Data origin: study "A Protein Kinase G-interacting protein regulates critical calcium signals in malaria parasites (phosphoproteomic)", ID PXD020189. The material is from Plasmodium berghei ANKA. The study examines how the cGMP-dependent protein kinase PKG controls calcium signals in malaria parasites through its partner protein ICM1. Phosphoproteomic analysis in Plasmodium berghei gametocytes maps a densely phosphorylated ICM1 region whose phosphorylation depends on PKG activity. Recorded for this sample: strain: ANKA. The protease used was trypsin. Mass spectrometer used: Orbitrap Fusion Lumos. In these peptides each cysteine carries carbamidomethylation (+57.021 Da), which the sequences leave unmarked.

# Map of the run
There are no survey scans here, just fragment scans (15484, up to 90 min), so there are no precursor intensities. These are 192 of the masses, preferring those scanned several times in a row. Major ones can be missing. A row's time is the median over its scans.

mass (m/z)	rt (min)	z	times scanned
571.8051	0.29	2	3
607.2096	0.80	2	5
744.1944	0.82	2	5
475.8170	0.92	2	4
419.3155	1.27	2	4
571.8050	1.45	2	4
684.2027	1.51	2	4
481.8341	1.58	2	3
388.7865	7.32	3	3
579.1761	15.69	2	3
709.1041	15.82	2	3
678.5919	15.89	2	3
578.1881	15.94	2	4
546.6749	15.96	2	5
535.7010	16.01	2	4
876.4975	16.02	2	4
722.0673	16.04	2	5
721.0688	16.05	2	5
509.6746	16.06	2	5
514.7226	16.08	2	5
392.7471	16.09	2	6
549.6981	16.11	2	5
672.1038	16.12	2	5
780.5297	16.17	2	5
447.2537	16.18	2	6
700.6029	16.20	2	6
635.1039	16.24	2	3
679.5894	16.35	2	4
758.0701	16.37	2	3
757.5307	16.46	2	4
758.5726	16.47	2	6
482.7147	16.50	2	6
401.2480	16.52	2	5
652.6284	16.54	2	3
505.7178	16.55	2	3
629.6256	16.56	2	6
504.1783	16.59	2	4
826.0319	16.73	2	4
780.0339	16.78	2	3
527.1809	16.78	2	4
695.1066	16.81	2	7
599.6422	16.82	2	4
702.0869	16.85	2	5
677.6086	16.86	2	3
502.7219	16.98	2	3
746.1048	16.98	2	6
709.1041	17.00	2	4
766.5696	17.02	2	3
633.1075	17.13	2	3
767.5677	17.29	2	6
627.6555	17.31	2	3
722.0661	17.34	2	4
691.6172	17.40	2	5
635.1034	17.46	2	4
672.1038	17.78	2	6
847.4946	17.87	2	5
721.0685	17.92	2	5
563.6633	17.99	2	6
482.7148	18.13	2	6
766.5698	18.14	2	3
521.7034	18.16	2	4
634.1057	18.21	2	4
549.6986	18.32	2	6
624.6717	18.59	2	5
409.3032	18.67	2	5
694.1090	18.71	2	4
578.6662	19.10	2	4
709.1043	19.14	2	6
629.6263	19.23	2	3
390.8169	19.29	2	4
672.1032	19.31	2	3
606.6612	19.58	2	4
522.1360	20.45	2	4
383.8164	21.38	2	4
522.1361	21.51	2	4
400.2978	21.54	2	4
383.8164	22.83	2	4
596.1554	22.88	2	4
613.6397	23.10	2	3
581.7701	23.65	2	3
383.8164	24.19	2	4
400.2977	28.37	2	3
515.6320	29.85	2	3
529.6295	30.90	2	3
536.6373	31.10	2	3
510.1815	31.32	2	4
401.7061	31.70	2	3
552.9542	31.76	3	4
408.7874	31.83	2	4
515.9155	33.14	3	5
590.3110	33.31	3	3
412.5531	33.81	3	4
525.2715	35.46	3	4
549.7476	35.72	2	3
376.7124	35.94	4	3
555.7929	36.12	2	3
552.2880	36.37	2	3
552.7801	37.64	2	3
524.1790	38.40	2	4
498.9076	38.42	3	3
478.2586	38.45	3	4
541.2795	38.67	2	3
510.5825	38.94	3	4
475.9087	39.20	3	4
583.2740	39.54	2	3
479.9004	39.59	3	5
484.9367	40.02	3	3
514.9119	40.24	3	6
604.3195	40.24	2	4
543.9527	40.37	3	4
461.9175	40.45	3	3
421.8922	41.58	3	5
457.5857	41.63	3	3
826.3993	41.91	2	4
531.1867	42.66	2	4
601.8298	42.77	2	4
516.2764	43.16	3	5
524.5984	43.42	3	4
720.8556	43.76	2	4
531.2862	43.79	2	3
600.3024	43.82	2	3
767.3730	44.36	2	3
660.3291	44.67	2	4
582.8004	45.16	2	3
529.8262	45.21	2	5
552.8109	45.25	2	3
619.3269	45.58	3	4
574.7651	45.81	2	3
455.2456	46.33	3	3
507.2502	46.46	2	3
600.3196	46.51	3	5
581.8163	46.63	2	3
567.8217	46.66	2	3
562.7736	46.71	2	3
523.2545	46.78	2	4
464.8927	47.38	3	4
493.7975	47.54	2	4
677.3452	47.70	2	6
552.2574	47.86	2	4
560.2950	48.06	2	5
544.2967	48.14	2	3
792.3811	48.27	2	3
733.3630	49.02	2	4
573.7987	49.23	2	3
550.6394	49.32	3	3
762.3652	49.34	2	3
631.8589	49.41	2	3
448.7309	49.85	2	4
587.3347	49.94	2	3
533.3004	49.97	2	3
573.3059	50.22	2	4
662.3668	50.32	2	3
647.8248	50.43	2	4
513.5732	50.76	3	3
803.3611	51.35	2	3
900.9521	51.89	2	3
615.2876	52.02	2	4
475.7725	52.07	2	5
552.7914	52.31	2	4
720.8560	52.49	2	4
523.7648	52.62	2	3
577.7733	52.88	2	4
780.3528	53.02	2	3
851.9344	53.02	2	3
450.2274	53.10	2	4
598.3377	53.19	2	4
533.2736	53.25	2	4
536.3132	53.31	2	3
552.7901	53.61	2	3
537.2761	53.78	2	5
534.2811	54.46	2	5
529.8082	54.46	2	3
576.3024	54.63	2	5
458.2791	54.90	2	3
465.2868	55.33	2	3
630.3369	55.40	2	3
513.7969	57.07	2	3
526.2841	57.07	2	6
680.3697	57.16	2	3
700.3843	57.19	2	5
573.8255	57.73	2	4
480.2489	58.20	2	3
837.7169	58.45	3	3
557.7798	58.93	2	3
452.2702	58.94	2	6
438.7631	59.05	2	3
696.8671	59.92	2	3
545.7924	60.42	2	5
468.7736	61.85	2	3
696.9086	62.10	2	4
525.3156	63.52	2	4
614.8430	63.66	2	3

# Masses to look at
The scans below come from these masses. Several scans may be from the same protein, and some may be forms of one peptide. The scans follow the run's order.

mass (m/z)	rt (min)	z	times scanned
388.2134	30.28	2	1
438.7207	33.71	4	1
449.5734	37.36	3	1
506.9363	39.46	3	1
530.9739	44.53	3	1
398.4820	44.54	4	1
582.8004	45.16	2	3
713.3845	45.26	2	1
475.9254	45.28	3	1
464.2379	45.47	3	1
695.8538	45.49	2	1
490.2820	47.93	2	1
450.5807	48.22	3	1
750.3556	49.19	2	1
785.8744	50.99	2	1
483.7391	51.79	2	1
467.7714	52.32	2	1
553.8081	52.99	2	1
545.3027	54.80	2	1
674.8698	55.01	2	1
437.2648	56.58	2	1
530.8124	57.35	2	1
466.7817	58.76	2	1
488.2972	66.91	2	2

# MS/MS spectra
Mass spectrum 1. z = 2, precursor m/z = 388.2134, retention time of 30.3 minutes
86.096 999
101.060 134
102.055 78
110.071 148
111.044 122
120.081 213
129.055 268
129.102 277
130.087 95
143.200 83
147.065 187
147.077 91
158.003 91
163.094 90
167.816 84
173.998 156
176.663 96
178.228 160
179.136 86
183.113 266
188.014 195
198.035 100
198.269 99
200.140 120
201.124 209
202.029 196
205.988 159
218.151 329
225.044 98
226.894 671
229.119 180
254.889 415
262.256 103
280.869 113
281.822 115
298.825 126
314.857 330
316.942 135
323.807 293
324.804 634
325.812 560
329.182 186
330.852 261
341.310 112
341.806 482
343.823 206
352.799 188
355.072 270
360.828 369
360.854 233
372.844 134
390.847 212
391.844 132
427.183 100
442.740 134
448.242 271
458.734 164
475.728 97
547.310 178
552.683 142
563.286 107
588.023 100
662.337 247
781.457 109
Peak assignments: 218.151 y2 | 448.242 y4 | 547.310 y5 | 662.337 y6 | 229.119 b2 | 129.102 y1-H2O | 130.087 y1-NH3 | 200.140 y2-H2O | 329.182 y3-H2O | 201.124 a2 | 86.096 immonium L/I | 102.055 immonium E
First choice: LDVTEAK, 0.70; alternatively something else, 0.30
From: Merozoite organizing protein, putative (PBANKA_0818000, A0A509AIM0), if the peptide is right

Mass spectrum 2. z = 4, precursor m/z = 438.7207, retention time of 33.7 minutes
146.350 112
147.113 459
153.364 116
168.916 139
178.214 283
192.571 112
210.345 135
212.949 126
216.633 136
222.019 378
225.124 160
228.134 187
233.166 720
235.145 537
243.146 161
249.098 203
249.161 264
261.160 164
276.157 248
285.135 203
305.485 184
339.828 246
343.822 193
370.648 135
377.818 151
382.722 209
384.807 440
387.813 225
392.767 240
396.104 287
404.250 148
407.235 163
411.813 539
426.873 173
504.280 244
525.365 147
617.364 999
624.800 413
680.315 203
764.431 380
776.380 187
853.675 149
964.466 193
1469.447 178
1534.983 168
Peak assignments: 147.113 y1 | 276.157 y2 | 404.250 y3 | 776.380 y6 | 964.466 y8 | 624.800 y10++ | 504.280 b4 | 680.315 y11-NH3++ | 249.161 a2
First choice: IYVQHFSTDQEKEK, 0.90
From: Merozoite organizing protein, putative (PBANKA_0818000, A0A509AIM0)

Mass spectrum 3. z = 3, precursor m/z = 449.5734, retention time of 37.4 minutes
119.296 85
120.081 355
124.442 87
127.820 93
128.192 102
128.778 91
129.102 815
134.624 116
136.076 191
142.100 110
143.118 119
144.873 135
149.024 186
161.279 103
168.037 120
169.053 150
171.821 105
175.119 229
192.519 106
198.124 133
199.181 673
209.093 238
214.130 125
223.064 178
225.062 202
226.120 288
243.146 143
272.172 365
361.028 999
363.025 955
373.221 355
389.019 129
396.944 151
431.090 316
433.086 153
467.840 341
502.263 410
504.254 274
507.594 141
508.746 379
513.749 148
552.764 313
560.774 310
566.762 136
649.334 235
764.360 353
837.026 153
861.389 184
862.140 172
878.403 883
Peak assignments: 175.119 y1 | 272.172 y2 | 373.221 y3 | 502.263 y4 | 649.334 y5 | 764.360 y6 | 878.403 y7 | 560.774 y9++ | 199.181 a2 | 120.081 immonium F
First choice: IINKNDFETPR, 0.99
From: Merozoite organizing protein, putative (PBANKA_0818000, A0A509AIM0)

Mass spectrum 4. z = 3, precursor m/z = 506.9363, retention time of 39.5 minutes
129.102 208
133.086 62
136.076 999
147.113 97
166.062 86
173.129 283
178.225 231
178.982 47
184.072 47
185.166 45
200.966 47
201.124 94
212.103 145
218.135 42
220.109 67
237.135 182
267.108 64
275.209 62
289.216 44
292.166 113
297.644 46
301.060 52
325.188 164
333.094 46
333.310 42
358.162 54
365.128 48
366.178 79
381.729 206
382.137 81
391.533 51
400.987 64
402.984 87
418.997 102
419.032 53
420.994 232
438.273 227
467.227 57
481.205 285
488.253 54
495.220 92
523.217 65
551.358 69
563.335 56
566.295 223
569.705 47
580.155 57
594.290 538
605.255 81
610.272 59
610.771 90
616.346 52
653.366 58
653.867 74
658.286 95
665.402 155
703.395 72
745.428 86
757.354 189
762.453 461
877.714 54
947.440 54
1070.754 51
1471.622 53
Peak assignments: 147.113 y1 | 275.209 y2 | 438.273 y3 | 551.358 y4 | 665.402 y5 | 762.453 y6 | 381.729 y6++ | 237.135 b2 | 366.178 b3 | 481.205 b4 | 594.290 b5 | 757.354 b6 | 129.102 y1-H2O | 745.428 y6-NH3 | 566.295 a5 | 212.103 internal PN | 267.108 internal HE | 292.166 internal YK | 325.188 internal PNI | 358.162 internal EDI | 382.137 internal HED | 488.253 internal IYPN | 495.220 internal HEDI | 616.346 internal PNIYK | 136.076 immonium Y
First choice: VHEDIYPNIYKK, 0.99
From: Merozoite organizing protein, putative (PBANKA_0818000, A0A509AIM0)

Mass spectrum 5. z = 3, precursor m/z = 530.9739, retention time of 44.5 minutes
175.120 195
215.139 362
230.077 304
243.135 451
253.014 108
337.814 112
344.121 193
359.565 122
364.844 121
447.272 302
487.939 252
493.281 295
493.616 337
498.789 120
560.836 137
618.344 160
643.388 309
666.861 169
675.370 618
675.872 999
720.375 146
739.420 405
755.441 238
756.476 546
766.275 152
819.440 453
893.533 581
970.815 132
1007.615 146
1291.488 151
Peak assignments: 175.120 y1 | 643.388 y5 | 756.476 y6 | 893.533 y7 | 447.272 y7++ | 560.836 y9++ | 618.344 y10++ | 675.370 y11++ | 739.420 y12++ | 493.281 y12+++ | 666.861 y11-NH3++ | 344.121 internal NDN | 493.616 y12+++ M+1 | 675.872 y11++ M+1
First choice: IKNDNIHIQNIIR, 0.99
From: Merozoite organizing protein, putative (PBANKA_0818000, A0A509AIM0)

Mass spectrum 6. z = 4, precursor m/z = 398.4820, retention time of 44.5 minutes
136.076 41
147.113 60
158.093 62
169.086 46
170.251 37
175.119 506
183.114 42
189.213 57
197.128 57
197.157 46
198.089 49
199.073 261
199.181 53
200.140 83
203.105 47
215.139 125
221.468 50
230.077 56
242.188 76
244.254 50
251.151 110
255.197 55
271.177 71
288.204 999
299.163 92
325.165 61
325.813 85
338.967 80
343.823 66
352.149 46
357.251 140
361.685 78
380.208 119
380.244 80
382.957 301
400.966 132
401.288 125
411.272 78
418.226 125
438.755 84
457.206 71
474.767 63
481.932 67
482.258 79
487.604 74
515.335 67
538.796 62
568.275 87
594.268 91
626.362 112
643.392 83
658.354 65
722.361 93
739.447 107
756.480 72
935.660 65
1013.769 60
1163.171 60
The same neutral mass as scan 5, in a different charge state and at about the same time. The peaks in common include scan 5's y1, y5 and y6.
Peak assignments: 175.119 y1 | 288.204 y2 | 401.288 y3 | 515.335 y4 | 643.392 y5 | 756.480 y6 | 242.188 b2 | 418.226 b7++ | 474.767 b8++ | 538.796 b9++ | 158.093 y1-NH3 | 271.177 y2-NH3 | 626.362 y5-NH3 | 739.447 y6-NH3 | 438.755 y7-NH3++ | 568.275 b5-NH3 | 230.077 internal ND | 251.151 internal IH | 457.206 internal NDNI
First choice: IKNDNIHIQNIIR, 0.98
From: Merozoite organizing protein, putative (PBANKA_0818000, A0A509AIM0)

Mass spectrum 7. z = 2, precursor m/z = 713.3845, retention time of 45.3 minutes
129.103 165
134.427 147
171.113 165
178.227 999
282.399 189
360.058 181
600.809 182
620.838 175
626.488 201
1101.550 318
Peak assignments: 1101.550 y9 | 600.809 y10++ | 129.103 y1-H2O
First choice: KPVELYVYSEAK, 0.60; alternatively something else, 0.40
From: M1-family alanyl aminopeptidase, putative (PBANKA_1410300, A0A509ATR4), if the peptide is right

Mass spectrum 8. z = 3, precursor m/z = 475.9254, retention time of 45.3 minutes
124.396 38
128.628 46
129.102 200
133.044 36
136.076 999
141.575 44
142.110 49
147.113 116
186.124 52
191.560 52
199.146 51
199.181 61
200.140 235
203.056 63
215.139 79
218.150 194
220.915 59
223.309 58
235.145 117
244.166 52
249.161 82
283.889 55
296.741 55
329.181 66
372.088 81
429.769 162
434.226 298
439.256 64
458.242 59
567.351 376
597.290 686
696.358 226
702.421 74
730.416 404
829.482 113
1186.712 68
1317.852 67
Peak assignments: 147.113 y1 | 218.150 y2 | 434.226 y4 | 597.290 y5 | 696.358 y6 | 567.351 b5 | 730.416 b6 | 829.482 b7 | 129.102 y1-H2O | 200.140 y2-H2O | 329.181 y3-H2O | 702.421 a6 | 439.256 internal PVEL | 136.076 immonium Y
First choice: KPVELYVYSEAK, 0.99
From: M1-family alanyl aminopeptidase, putative (PBANKA_1410300, A0A509ATR4)

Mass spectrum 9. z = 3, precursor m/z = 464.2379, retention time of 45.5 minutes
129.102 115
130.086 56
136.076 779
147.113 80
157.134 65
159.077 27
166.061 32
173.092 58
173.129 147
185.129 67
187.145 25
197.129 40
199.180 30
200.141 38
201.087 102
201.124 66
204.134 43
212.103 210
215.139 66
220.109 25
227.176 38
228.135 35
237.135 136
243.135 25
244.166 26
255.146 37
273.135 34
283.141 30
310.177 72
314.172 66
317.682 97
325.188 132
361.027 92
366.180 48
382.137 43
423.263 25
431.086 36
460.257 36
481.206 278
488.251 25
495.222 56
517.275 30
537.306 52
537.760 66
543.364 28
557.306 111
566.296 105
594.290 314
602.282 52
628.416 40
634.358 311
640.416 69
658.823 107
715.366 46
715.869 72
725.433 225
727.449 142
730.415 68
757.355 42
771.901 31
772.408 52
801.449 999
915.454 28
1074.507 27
Relative to scan 4, the neutral mass is about 128.10 Da lighter. The peaks in common include scan 4's b2, b3, b4, b5, b6 and y1. Moved by the same mass, divided by the ion's charge: that scan's y3 to 310.177 (y2 here), y4 to 423.263 (y3 here), y5 to 537.306 (y4 here), y6 to 634.358 (y5 here), y6++ to 317.682 (y5++ here).
Peak assignments: 147.113 y1 | 310.177 y2 | 423.263 y3 | 537.306 y4 | 634.358 y5 | 317.682 y5++ | 237.135 b2 | 366.180 b3 | 481.206 b4 | 594.290 b5 | 757.355 b6 | 129.102 y1-H2O | 130.086 y1-NH3 | 566.296 a5 | 325.188 internal PNI | 382.137 internal HED | 488.251 internal IYPN | 495.222 internal HEDI | 136.076 immonium Y
First choice: VHEDIYPNIYK, 0.99
From: Merozoite organizing protein, putative (PBANKA_0818000, A0A509AIM0)

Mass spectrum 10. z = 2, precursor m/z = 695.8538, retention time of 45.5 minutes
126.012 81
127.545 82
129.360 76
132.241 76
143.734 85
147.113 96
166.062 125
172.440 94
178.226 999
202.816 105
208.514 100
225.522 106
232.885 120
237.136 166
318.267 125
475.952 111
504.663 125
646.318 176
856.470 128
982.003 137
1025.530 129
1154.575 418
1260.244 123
Peak assignments: 147.113 y1 | 1025.530 y8 | 1154.575 y9 | 646.318 y10++ | 237.136 b2
First choice: VHEDIYPNIYK, 0.90
From: Merozoite organizing protein, putative (PBANKA_0818000, A0A509AIM0)

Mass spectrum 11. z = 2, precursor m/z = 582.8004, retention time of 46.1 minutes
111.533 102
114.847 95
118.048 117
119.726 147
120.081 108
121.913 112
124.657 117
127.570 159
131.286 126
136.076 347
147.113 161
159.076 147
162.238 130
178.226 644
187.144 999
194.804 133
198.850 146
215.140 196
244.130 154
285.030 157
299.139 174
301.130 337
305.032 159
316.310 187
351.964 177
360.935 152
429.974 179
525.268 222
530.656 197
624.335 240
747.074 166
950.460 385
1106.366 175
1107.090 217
Peak assignments: 147.113 y1 | 525.268 y4 | 624.335 y5 | 950.460 y7 | 215.140 b2 | 244.130 y2-NH3 | 187.144 a2 | 136.076 immonium Y
First choice: TIYYVYTNK, 0.98
From: Merozoite organizing protein, putative (PBANKA_0818000, A0A509AIM0)

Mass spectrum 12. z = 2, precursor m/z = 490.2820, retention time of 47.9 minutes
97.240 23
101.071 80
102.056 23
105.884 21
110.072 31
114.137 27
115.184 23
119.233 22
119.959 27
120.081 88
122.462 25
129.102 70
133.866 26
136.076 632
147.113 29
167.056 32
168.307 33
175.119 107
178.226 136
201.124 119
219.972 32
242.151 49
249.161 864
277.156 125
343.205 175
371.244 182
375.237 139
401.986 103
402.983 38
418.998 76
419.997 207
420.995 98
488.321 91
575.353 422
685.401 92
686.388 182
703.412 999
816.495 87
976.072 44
Peak assignments: 175.119 y1 | 375.237 y3 | 488.321 y4 | 575.353 y5 | 703.412 y6 | 816.495 y7 | 277.156 b2 | 685.401 y6-H2O | 686.388 y6-NH3 | 343.205 y6-H2O++ | 249.161 a2 | 201.124 internal SI | 242.151 internal IQ | 101.071 immonium Q | 136.076 immonium Y
First choice: YIQSISLR, 0.99
From: Merozoite organizing protein, putative (PBANKA_0818000, A0A509AIM0)

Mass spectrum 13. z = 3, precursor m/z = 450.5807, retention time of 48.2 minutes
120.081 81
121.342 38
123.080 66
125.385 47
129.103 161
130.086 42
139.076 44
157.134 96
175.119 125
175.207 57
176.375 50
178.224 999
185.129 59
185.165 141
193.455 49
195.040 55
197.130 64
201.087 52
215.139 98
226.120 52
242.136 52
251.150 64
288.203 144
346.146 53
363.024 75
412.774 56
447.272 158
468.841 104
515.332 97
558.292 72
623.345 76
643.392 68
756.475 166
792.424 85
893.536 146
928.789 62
Against scan 6, the neutral mass is about 241.18 Da lighter. Shared peaks include that scan's y1, y2, y4, y5 and y6.
Peak assignments: 175.119 y1 | 288.203 y2 | 515.332 y4 | 643.392 y5 | 756.475 y6 | 893.536 y7 | 447.272 y7++
First choice: NDNIHIQNIIR, 0.99
From: Merozoite organizing protein, putative (PBANKA_0818000, A0A509AIM0)

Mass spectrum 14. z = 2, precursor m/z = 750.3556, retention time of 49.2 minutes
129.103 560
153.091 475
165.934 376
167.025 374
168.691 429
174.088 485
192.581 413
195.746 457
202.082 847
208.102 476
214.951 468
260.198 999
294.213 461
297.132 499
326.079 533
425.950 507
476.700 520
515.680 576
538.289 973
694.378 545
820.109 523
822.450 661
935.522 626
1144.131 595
Peak assignments: 260.198 y2 | 538.289 y4 | 694.378 y6 | 935.522 y8 | 202.082 b2 | 129.103 y1-H2O | 174.088 a2
First choice: NSTDM[Oxidation]IQGVYDIK, 0.99
From: Merozoite organizing protein, putative (PBANKA_0818000, A0A509AIM0)

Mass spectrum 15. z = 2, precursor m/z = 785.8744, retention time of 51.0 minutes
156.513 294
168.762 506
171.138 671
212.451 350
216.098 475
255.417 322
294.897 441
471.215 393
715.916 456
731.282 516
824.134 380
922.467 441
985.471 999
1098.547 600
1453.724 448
Peak assignments: 985.471 y8 | 1098.547 y9 | 216.098 b2
First choice: NTQEIFDTM[Oxidation]LSQK, 0.90
From: Condensin-2 complex subunit G2, putative (PBANKA_1312000, A0A509APC4)

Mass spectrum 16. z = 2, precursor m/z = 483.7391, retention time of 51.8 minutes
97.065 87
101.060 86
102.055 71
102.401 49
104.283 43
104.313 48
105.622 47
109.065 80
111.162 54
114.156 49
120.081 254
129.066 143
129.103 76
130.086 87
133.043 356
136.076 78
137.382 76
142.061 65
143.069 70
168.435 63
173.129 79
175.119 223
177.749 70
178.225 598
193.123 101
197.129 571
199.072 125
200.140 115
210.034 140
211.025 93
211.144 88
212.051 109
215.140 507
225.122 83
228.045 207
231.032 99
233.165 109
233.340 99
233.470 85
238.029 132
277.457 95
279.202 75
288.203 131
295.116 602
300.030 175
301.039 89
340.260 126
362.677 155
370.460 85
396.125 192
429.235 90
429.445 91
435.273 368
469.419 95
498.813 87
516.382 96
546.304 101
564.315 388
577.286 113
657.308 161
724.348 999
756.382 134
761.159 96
Peak assignments: 175.119 y1 | 288.203 y2 | 435.273 y3 | 564.315 y4 | 724.348 y5 | 362.677 y5++ | 546.304 y4-H2O | 225.122 b2-H2O | 102.055 a1 | 215.140 a2 | 120.081 immonium F | 133.043 immonium C(cam)
First choice: EICEFLR, 0.98
From: Condensin-2 complex subunit G2, putative (PBANKA_1312000, A0A509APC4)

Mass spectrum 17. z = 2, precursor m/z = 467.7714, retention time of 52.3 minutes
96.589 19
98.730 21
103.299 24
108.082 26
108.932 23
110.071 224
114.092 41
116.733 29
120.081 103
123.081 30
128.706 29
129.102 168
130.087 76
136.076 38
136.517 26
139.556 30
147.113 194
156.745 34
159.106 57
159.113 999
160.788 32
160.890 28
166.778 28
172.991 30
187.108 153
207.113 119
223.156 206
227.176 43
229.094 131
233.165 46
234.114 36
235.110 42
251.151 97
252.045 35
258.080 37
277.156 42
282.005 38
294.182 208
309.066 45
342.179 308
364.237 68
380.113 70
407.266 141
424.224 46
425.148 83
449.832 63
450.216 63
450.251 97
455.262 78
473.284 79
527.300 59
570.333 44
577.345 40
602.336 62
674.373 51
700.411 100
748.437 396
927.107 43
Peak assignments: 147.113 y1 | 294.182 y2 | 407.266 y3 | 748.437 y6 | 187.108 b2 | 129.102 y1-H2O | 130.087 y1-NH3 | 277.156 y2-NH3 | 159.113 a2 | 227.176 internal LI | 229.094 internal NN | 342.179 internal NNL | 455.262 internal NNLI | 120.081 immonium F
First choice: SVNNLIFK, 0.45; alternatively something else, 0.55
From: Condensin-2 complex subunit G2, putative (PBANKA_1312000, A0A509APC4), if the peptide is right
Looks chimeric with: HIIYFLK [z=2] - 251.151 b2 | 364.237 b3 | 527.300 b4 | 570.333 y4 | 674.373 b5

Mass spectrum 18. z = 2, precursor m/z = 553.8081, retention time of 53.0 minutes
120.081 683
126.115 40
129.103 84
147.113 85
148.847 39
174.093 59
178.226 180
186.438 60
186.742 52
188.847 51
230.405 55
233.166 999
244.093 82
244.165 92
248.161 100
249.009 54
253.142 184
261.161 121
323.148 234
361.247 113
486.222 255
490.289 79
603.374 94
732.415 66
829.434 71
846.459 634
Peak assignments: 147.113 y1 | 248.161 y2 | 361.247 y3 | 490.289 y4 | 603.374 y5 | 732.415 y6 | 846.459 y7 | 261.161 b2 | 129.103 y1-H2O | 829.434 y7-NH3 | 233.166 a2 | 244.093 internal NE | 486.222 internal NEIE | 120.081 immonium F
First choice: FINEIEITK, 0.99
From: Condensin-2 complex subunit G2, putative (PBANKA_1312000, A0A509APC4)

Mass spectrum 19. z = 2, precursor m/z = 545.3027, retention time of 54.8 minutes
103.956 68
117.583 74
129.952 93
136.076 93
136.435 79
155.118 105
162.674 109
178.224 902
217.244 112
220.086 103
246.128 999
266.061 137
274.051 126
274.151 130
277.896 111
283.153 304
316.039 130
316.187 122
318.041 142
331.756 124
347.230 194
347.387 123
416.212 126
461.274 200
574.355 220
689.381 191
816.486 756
Peak assignments: 347.230 y3 | 461.274 y4 | 574.355 y5 | 816.486 y7 | 246.128 a2
First choice: CIEIINSIK, 0.80; alternatively something else, 0.20
From: Condensin-2 complex subunit G2, putative (PBANKA_1312000, A0A509APC4), if the peptide is right

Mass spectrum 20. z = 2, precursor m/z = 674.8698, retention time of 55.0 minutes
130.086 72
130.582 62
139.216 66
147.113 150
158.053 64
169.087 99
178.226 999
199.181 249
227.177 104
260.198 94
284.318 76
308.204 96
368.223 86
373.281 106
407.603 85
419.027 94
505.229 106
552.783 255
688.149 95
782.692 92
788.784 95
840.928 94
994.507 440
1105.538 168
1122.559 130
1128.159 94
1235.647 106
Peak assignments: 147.113 y1 | 260.198 y2 | 373.281 y3 | 994.507 y8 | 1122.559 y9 | 1235.647 y10 | 227.177 b2 | 130.086 y1-NH3 | 1105.538 y9-NH3 | 552.783 y9-H2O++ | 199.181 a2
First choice: ILQCCSTILLK, 0.99
From: Merozoite organizing protein, putative (PBANKA_0818000, A0A509AIM0)

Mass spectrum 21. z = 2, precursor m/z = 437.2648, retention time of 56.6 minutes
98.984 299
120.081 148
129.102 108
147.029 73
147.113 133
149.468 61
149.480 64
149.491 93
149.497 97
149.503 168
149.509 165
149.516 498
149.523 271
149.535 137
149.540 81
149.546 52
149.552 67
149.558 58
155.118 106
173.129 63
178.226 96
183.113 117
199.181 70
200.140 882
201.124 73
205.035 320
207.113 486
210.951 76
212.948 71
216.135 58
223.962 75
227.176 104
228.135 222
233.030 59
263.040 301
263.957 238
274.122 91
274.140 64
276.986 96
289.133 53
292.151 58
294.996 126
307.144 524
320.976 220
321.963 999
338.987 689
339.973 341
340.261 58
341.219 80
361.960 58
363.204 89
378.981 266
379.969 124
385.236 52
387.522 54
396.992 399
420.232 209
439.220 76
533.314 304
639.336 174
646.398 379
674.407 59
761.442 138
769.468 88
Peak assignments: 147.113 y1 | 307.144 y2 | 420.232 y3 | 533.314 y4 | 646.398 y5 | 228.135 b2 | 341.219 b3 | 129.102 y1-H2O | 289.133 y2-H2O | 200.140 a2 | 340.261 internal LLL
First choice: NLLLLCK, 0.98
From: Merozoite organizing protein, putative (PBANKA_0818000, A0A509AIM0)

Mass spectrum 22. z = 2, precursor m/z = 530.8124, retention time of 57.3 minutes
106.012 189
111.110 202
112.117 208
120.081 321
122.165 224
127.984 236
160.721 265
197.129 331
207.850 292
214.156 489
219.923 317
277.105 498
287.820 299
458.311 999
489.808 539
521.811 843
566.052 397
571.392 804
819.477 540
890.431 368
Peak assignments: 458.311 y4 | 571.392 y5 | 819.477 y7 | 214.156 a2 | 521.811 precursor-H2O++
First choice: QITM[Oxidation]LGLLR, 0.80; alternatively something else, 0.20
From: Merozoite organizing protein, putative (PBANKA_0818000, A0A509AIM0), if the peptide is right

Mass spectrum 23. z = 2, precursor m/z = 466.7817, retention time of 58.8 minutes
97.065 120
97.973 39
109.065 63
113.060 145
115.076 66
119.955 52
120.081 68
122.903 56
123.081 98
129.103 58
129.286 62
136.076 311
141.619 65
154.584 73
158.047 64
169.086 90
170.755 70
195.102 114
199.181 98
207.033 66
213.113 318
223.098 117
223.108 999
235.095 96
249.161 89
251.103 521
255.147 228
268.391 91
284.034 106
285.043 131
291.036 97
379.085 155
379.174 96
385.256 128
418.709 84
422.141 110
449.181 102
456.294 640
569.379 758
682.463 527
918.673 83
Peak assignments: 385.256 y3 | 456.294 y4 | 569.379 y5 | 682.463 y6 | 251.103 b2 | 255.147 y2-NH3 | 223.108 a2 | 136.076 immonium Y
First choice: SYIIALPR, 0.99
From: M1-family alanyl aminopeptidase, putative (PBANKA_1410300, A0A509ATR4)

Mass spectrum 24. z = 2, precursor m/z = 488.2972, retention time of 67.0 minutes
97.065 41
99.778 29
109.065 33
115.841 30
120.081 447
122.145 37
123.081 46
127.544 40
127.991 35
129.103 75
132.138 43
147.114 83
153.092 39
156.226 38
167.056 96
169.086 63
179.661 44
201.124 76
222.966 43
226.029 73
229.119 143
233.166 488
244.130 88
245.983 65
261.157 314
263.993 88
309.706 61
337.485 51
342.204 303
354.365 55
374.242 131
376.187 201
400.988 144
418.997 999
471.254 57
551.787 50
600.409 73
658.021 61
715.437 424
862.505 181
Peak assignments: 147.114 y1 | 374.242 y3 | 600.409 y5 | 862.505 y7 | 261.157 b2 | 376.187 b3 | 715.437 b6 | 129.103 y1-H2O | 244.130 y2-NH3 | 471.254 b4-H2O | 233.166 a2 | 201.124 internal DI-CO | 229.119 internal DI | 342.204 internal DIL | 120.081 immonium F
First choice: LFDILINK, 0.99
From: Condensin-2 complex subunit G2, putative (PBANKA_1312000, A0A509APC4)

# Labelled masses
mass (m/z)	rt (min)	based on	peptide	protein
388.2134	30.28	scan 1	LDVTEAK (uncertain)	Merozoite organizing protein, putative (A0A509AIM0), if the peptide is right
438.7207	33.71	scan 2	IYVQHFSTDQEKEK	Merozoite organizing protein, putative (A0A509AIM0)
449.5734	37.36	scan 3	IINKNDFETPR	Merozoite organizing protein, putative (A0A509AIM0)
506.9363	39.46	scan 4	VHEDIYPNIYKK	Merozoite organizing protein, putative (A0A509AIM0)
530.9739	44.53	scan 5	IKNDNIHIQNIIR	Merozoite organizing protein, putative (A0A509AIM0)
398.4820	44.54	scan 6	IKNDNIHIQNIIR	Merozoite organizing protein, putative (A0A509AIM0)
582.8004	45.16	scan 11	TIYYVYTNK	Merozoite organizing protein, putative (A0A509AIM0)
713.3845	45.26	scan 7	KPVELYVYSEAK (uncertain)	M1-family alanyl aminopeptidase, putative (A0A509ATR4), if the peptide is right
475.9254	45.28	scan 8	KPVELYVYSEAK	M1-family alanyl aminopeptidase, putative (A0A509ATR4)
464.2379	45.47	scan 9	VHEDIYPNIYK	Merozoite organizing protein, putative (A0A509AIM0)
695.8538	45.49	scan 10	VHEDIYPNIYK	Merozoite organizing protein, putative (A0A509AIM0)
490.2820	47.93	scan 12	YIQSISLR	Merozoite organizing protein, putative (A0A509AIM0)
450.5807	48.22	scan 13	NDNIHIQNIIR	Merozoite organizing protein, putative (A0A509AIM0)
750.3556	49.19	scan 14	NSTDM[Oxidation]IQGVYDIK	Merozoite organizing protein, putative (A0A509AIM0)
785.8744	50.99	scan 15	NTQEIFDTM[Oxidation]LSQK	Condensin-2 complex subunit G2, putative (A0A509APC4)
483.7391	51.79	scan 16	EICEFLR	Condensin-2 complex subunit G2, putative (A0A509APC4)
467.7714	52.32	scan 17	SVNNLIFK (only a guess)	Condensin-2 complex subunit G2, putative (A0A509APC4), if the peptide is right
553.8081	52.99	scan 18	FINEIEITK	Condensin-2 complex subunit G2, putative (A0A509APC4)
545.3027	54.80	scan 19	CIEIINSIK (uncertain)	Condensin-2 complex subunit G2, putative (A0A509APC4), if the peptide is right
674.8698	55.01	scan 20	ILQCCSTILLK	Merozoite organizing protein, putative (A0A509AIM0)
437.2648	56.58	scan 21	NLLLLCK	Merozoite organizing protein, putative (A0A509AIM0)
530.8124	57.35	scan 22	QITM[Oxidation]LGLLR (uncertain)	Merozoite organizing protein, putative (A0A509AIM0), if the peptide is right
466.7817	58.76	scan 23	SYIIALPR	M1-family alanyl aminopeptidase, putative (A0A509ATR4)
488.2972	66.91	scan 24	LFDILINK	Condensin-2 complex subunit G2, putative (A0A509APC4)

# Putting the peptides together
- Scans 2, 3, 4, 5, 6, 9, 10, 11, 12, 13, 14, 20 and 21: 11 peptides of Merozoite organizing protein, putative (PBANKA_0818000, A0A509AIM0). These scans cover residues 33-54, 473-486, 626-632, 645-655, 792-804, 1045-1056, 1182-1189 and 1609-1619 of its 1842 residues. Scans 1 and 22 may belong here too.
- Scans 8 and 23: 2 peptides of M1-family alanyl aminopeptidase, putative (PBANKA_1410300, A0A509ATR4). These scans cover residues 381-392 and 799-806 of its 1064 residues. Scan 7 may belong here too.
- Scans 15, 16, 18 and 24: 4 peptides of Condensin-2 complex subunit G2, putative (PBANKA_1312000, A0A509APC4). These scans cover residues 407-414, 526-532, 983-991 and 1163-1175 of its 1181 residues. Scans 17 and 19 may belong here too.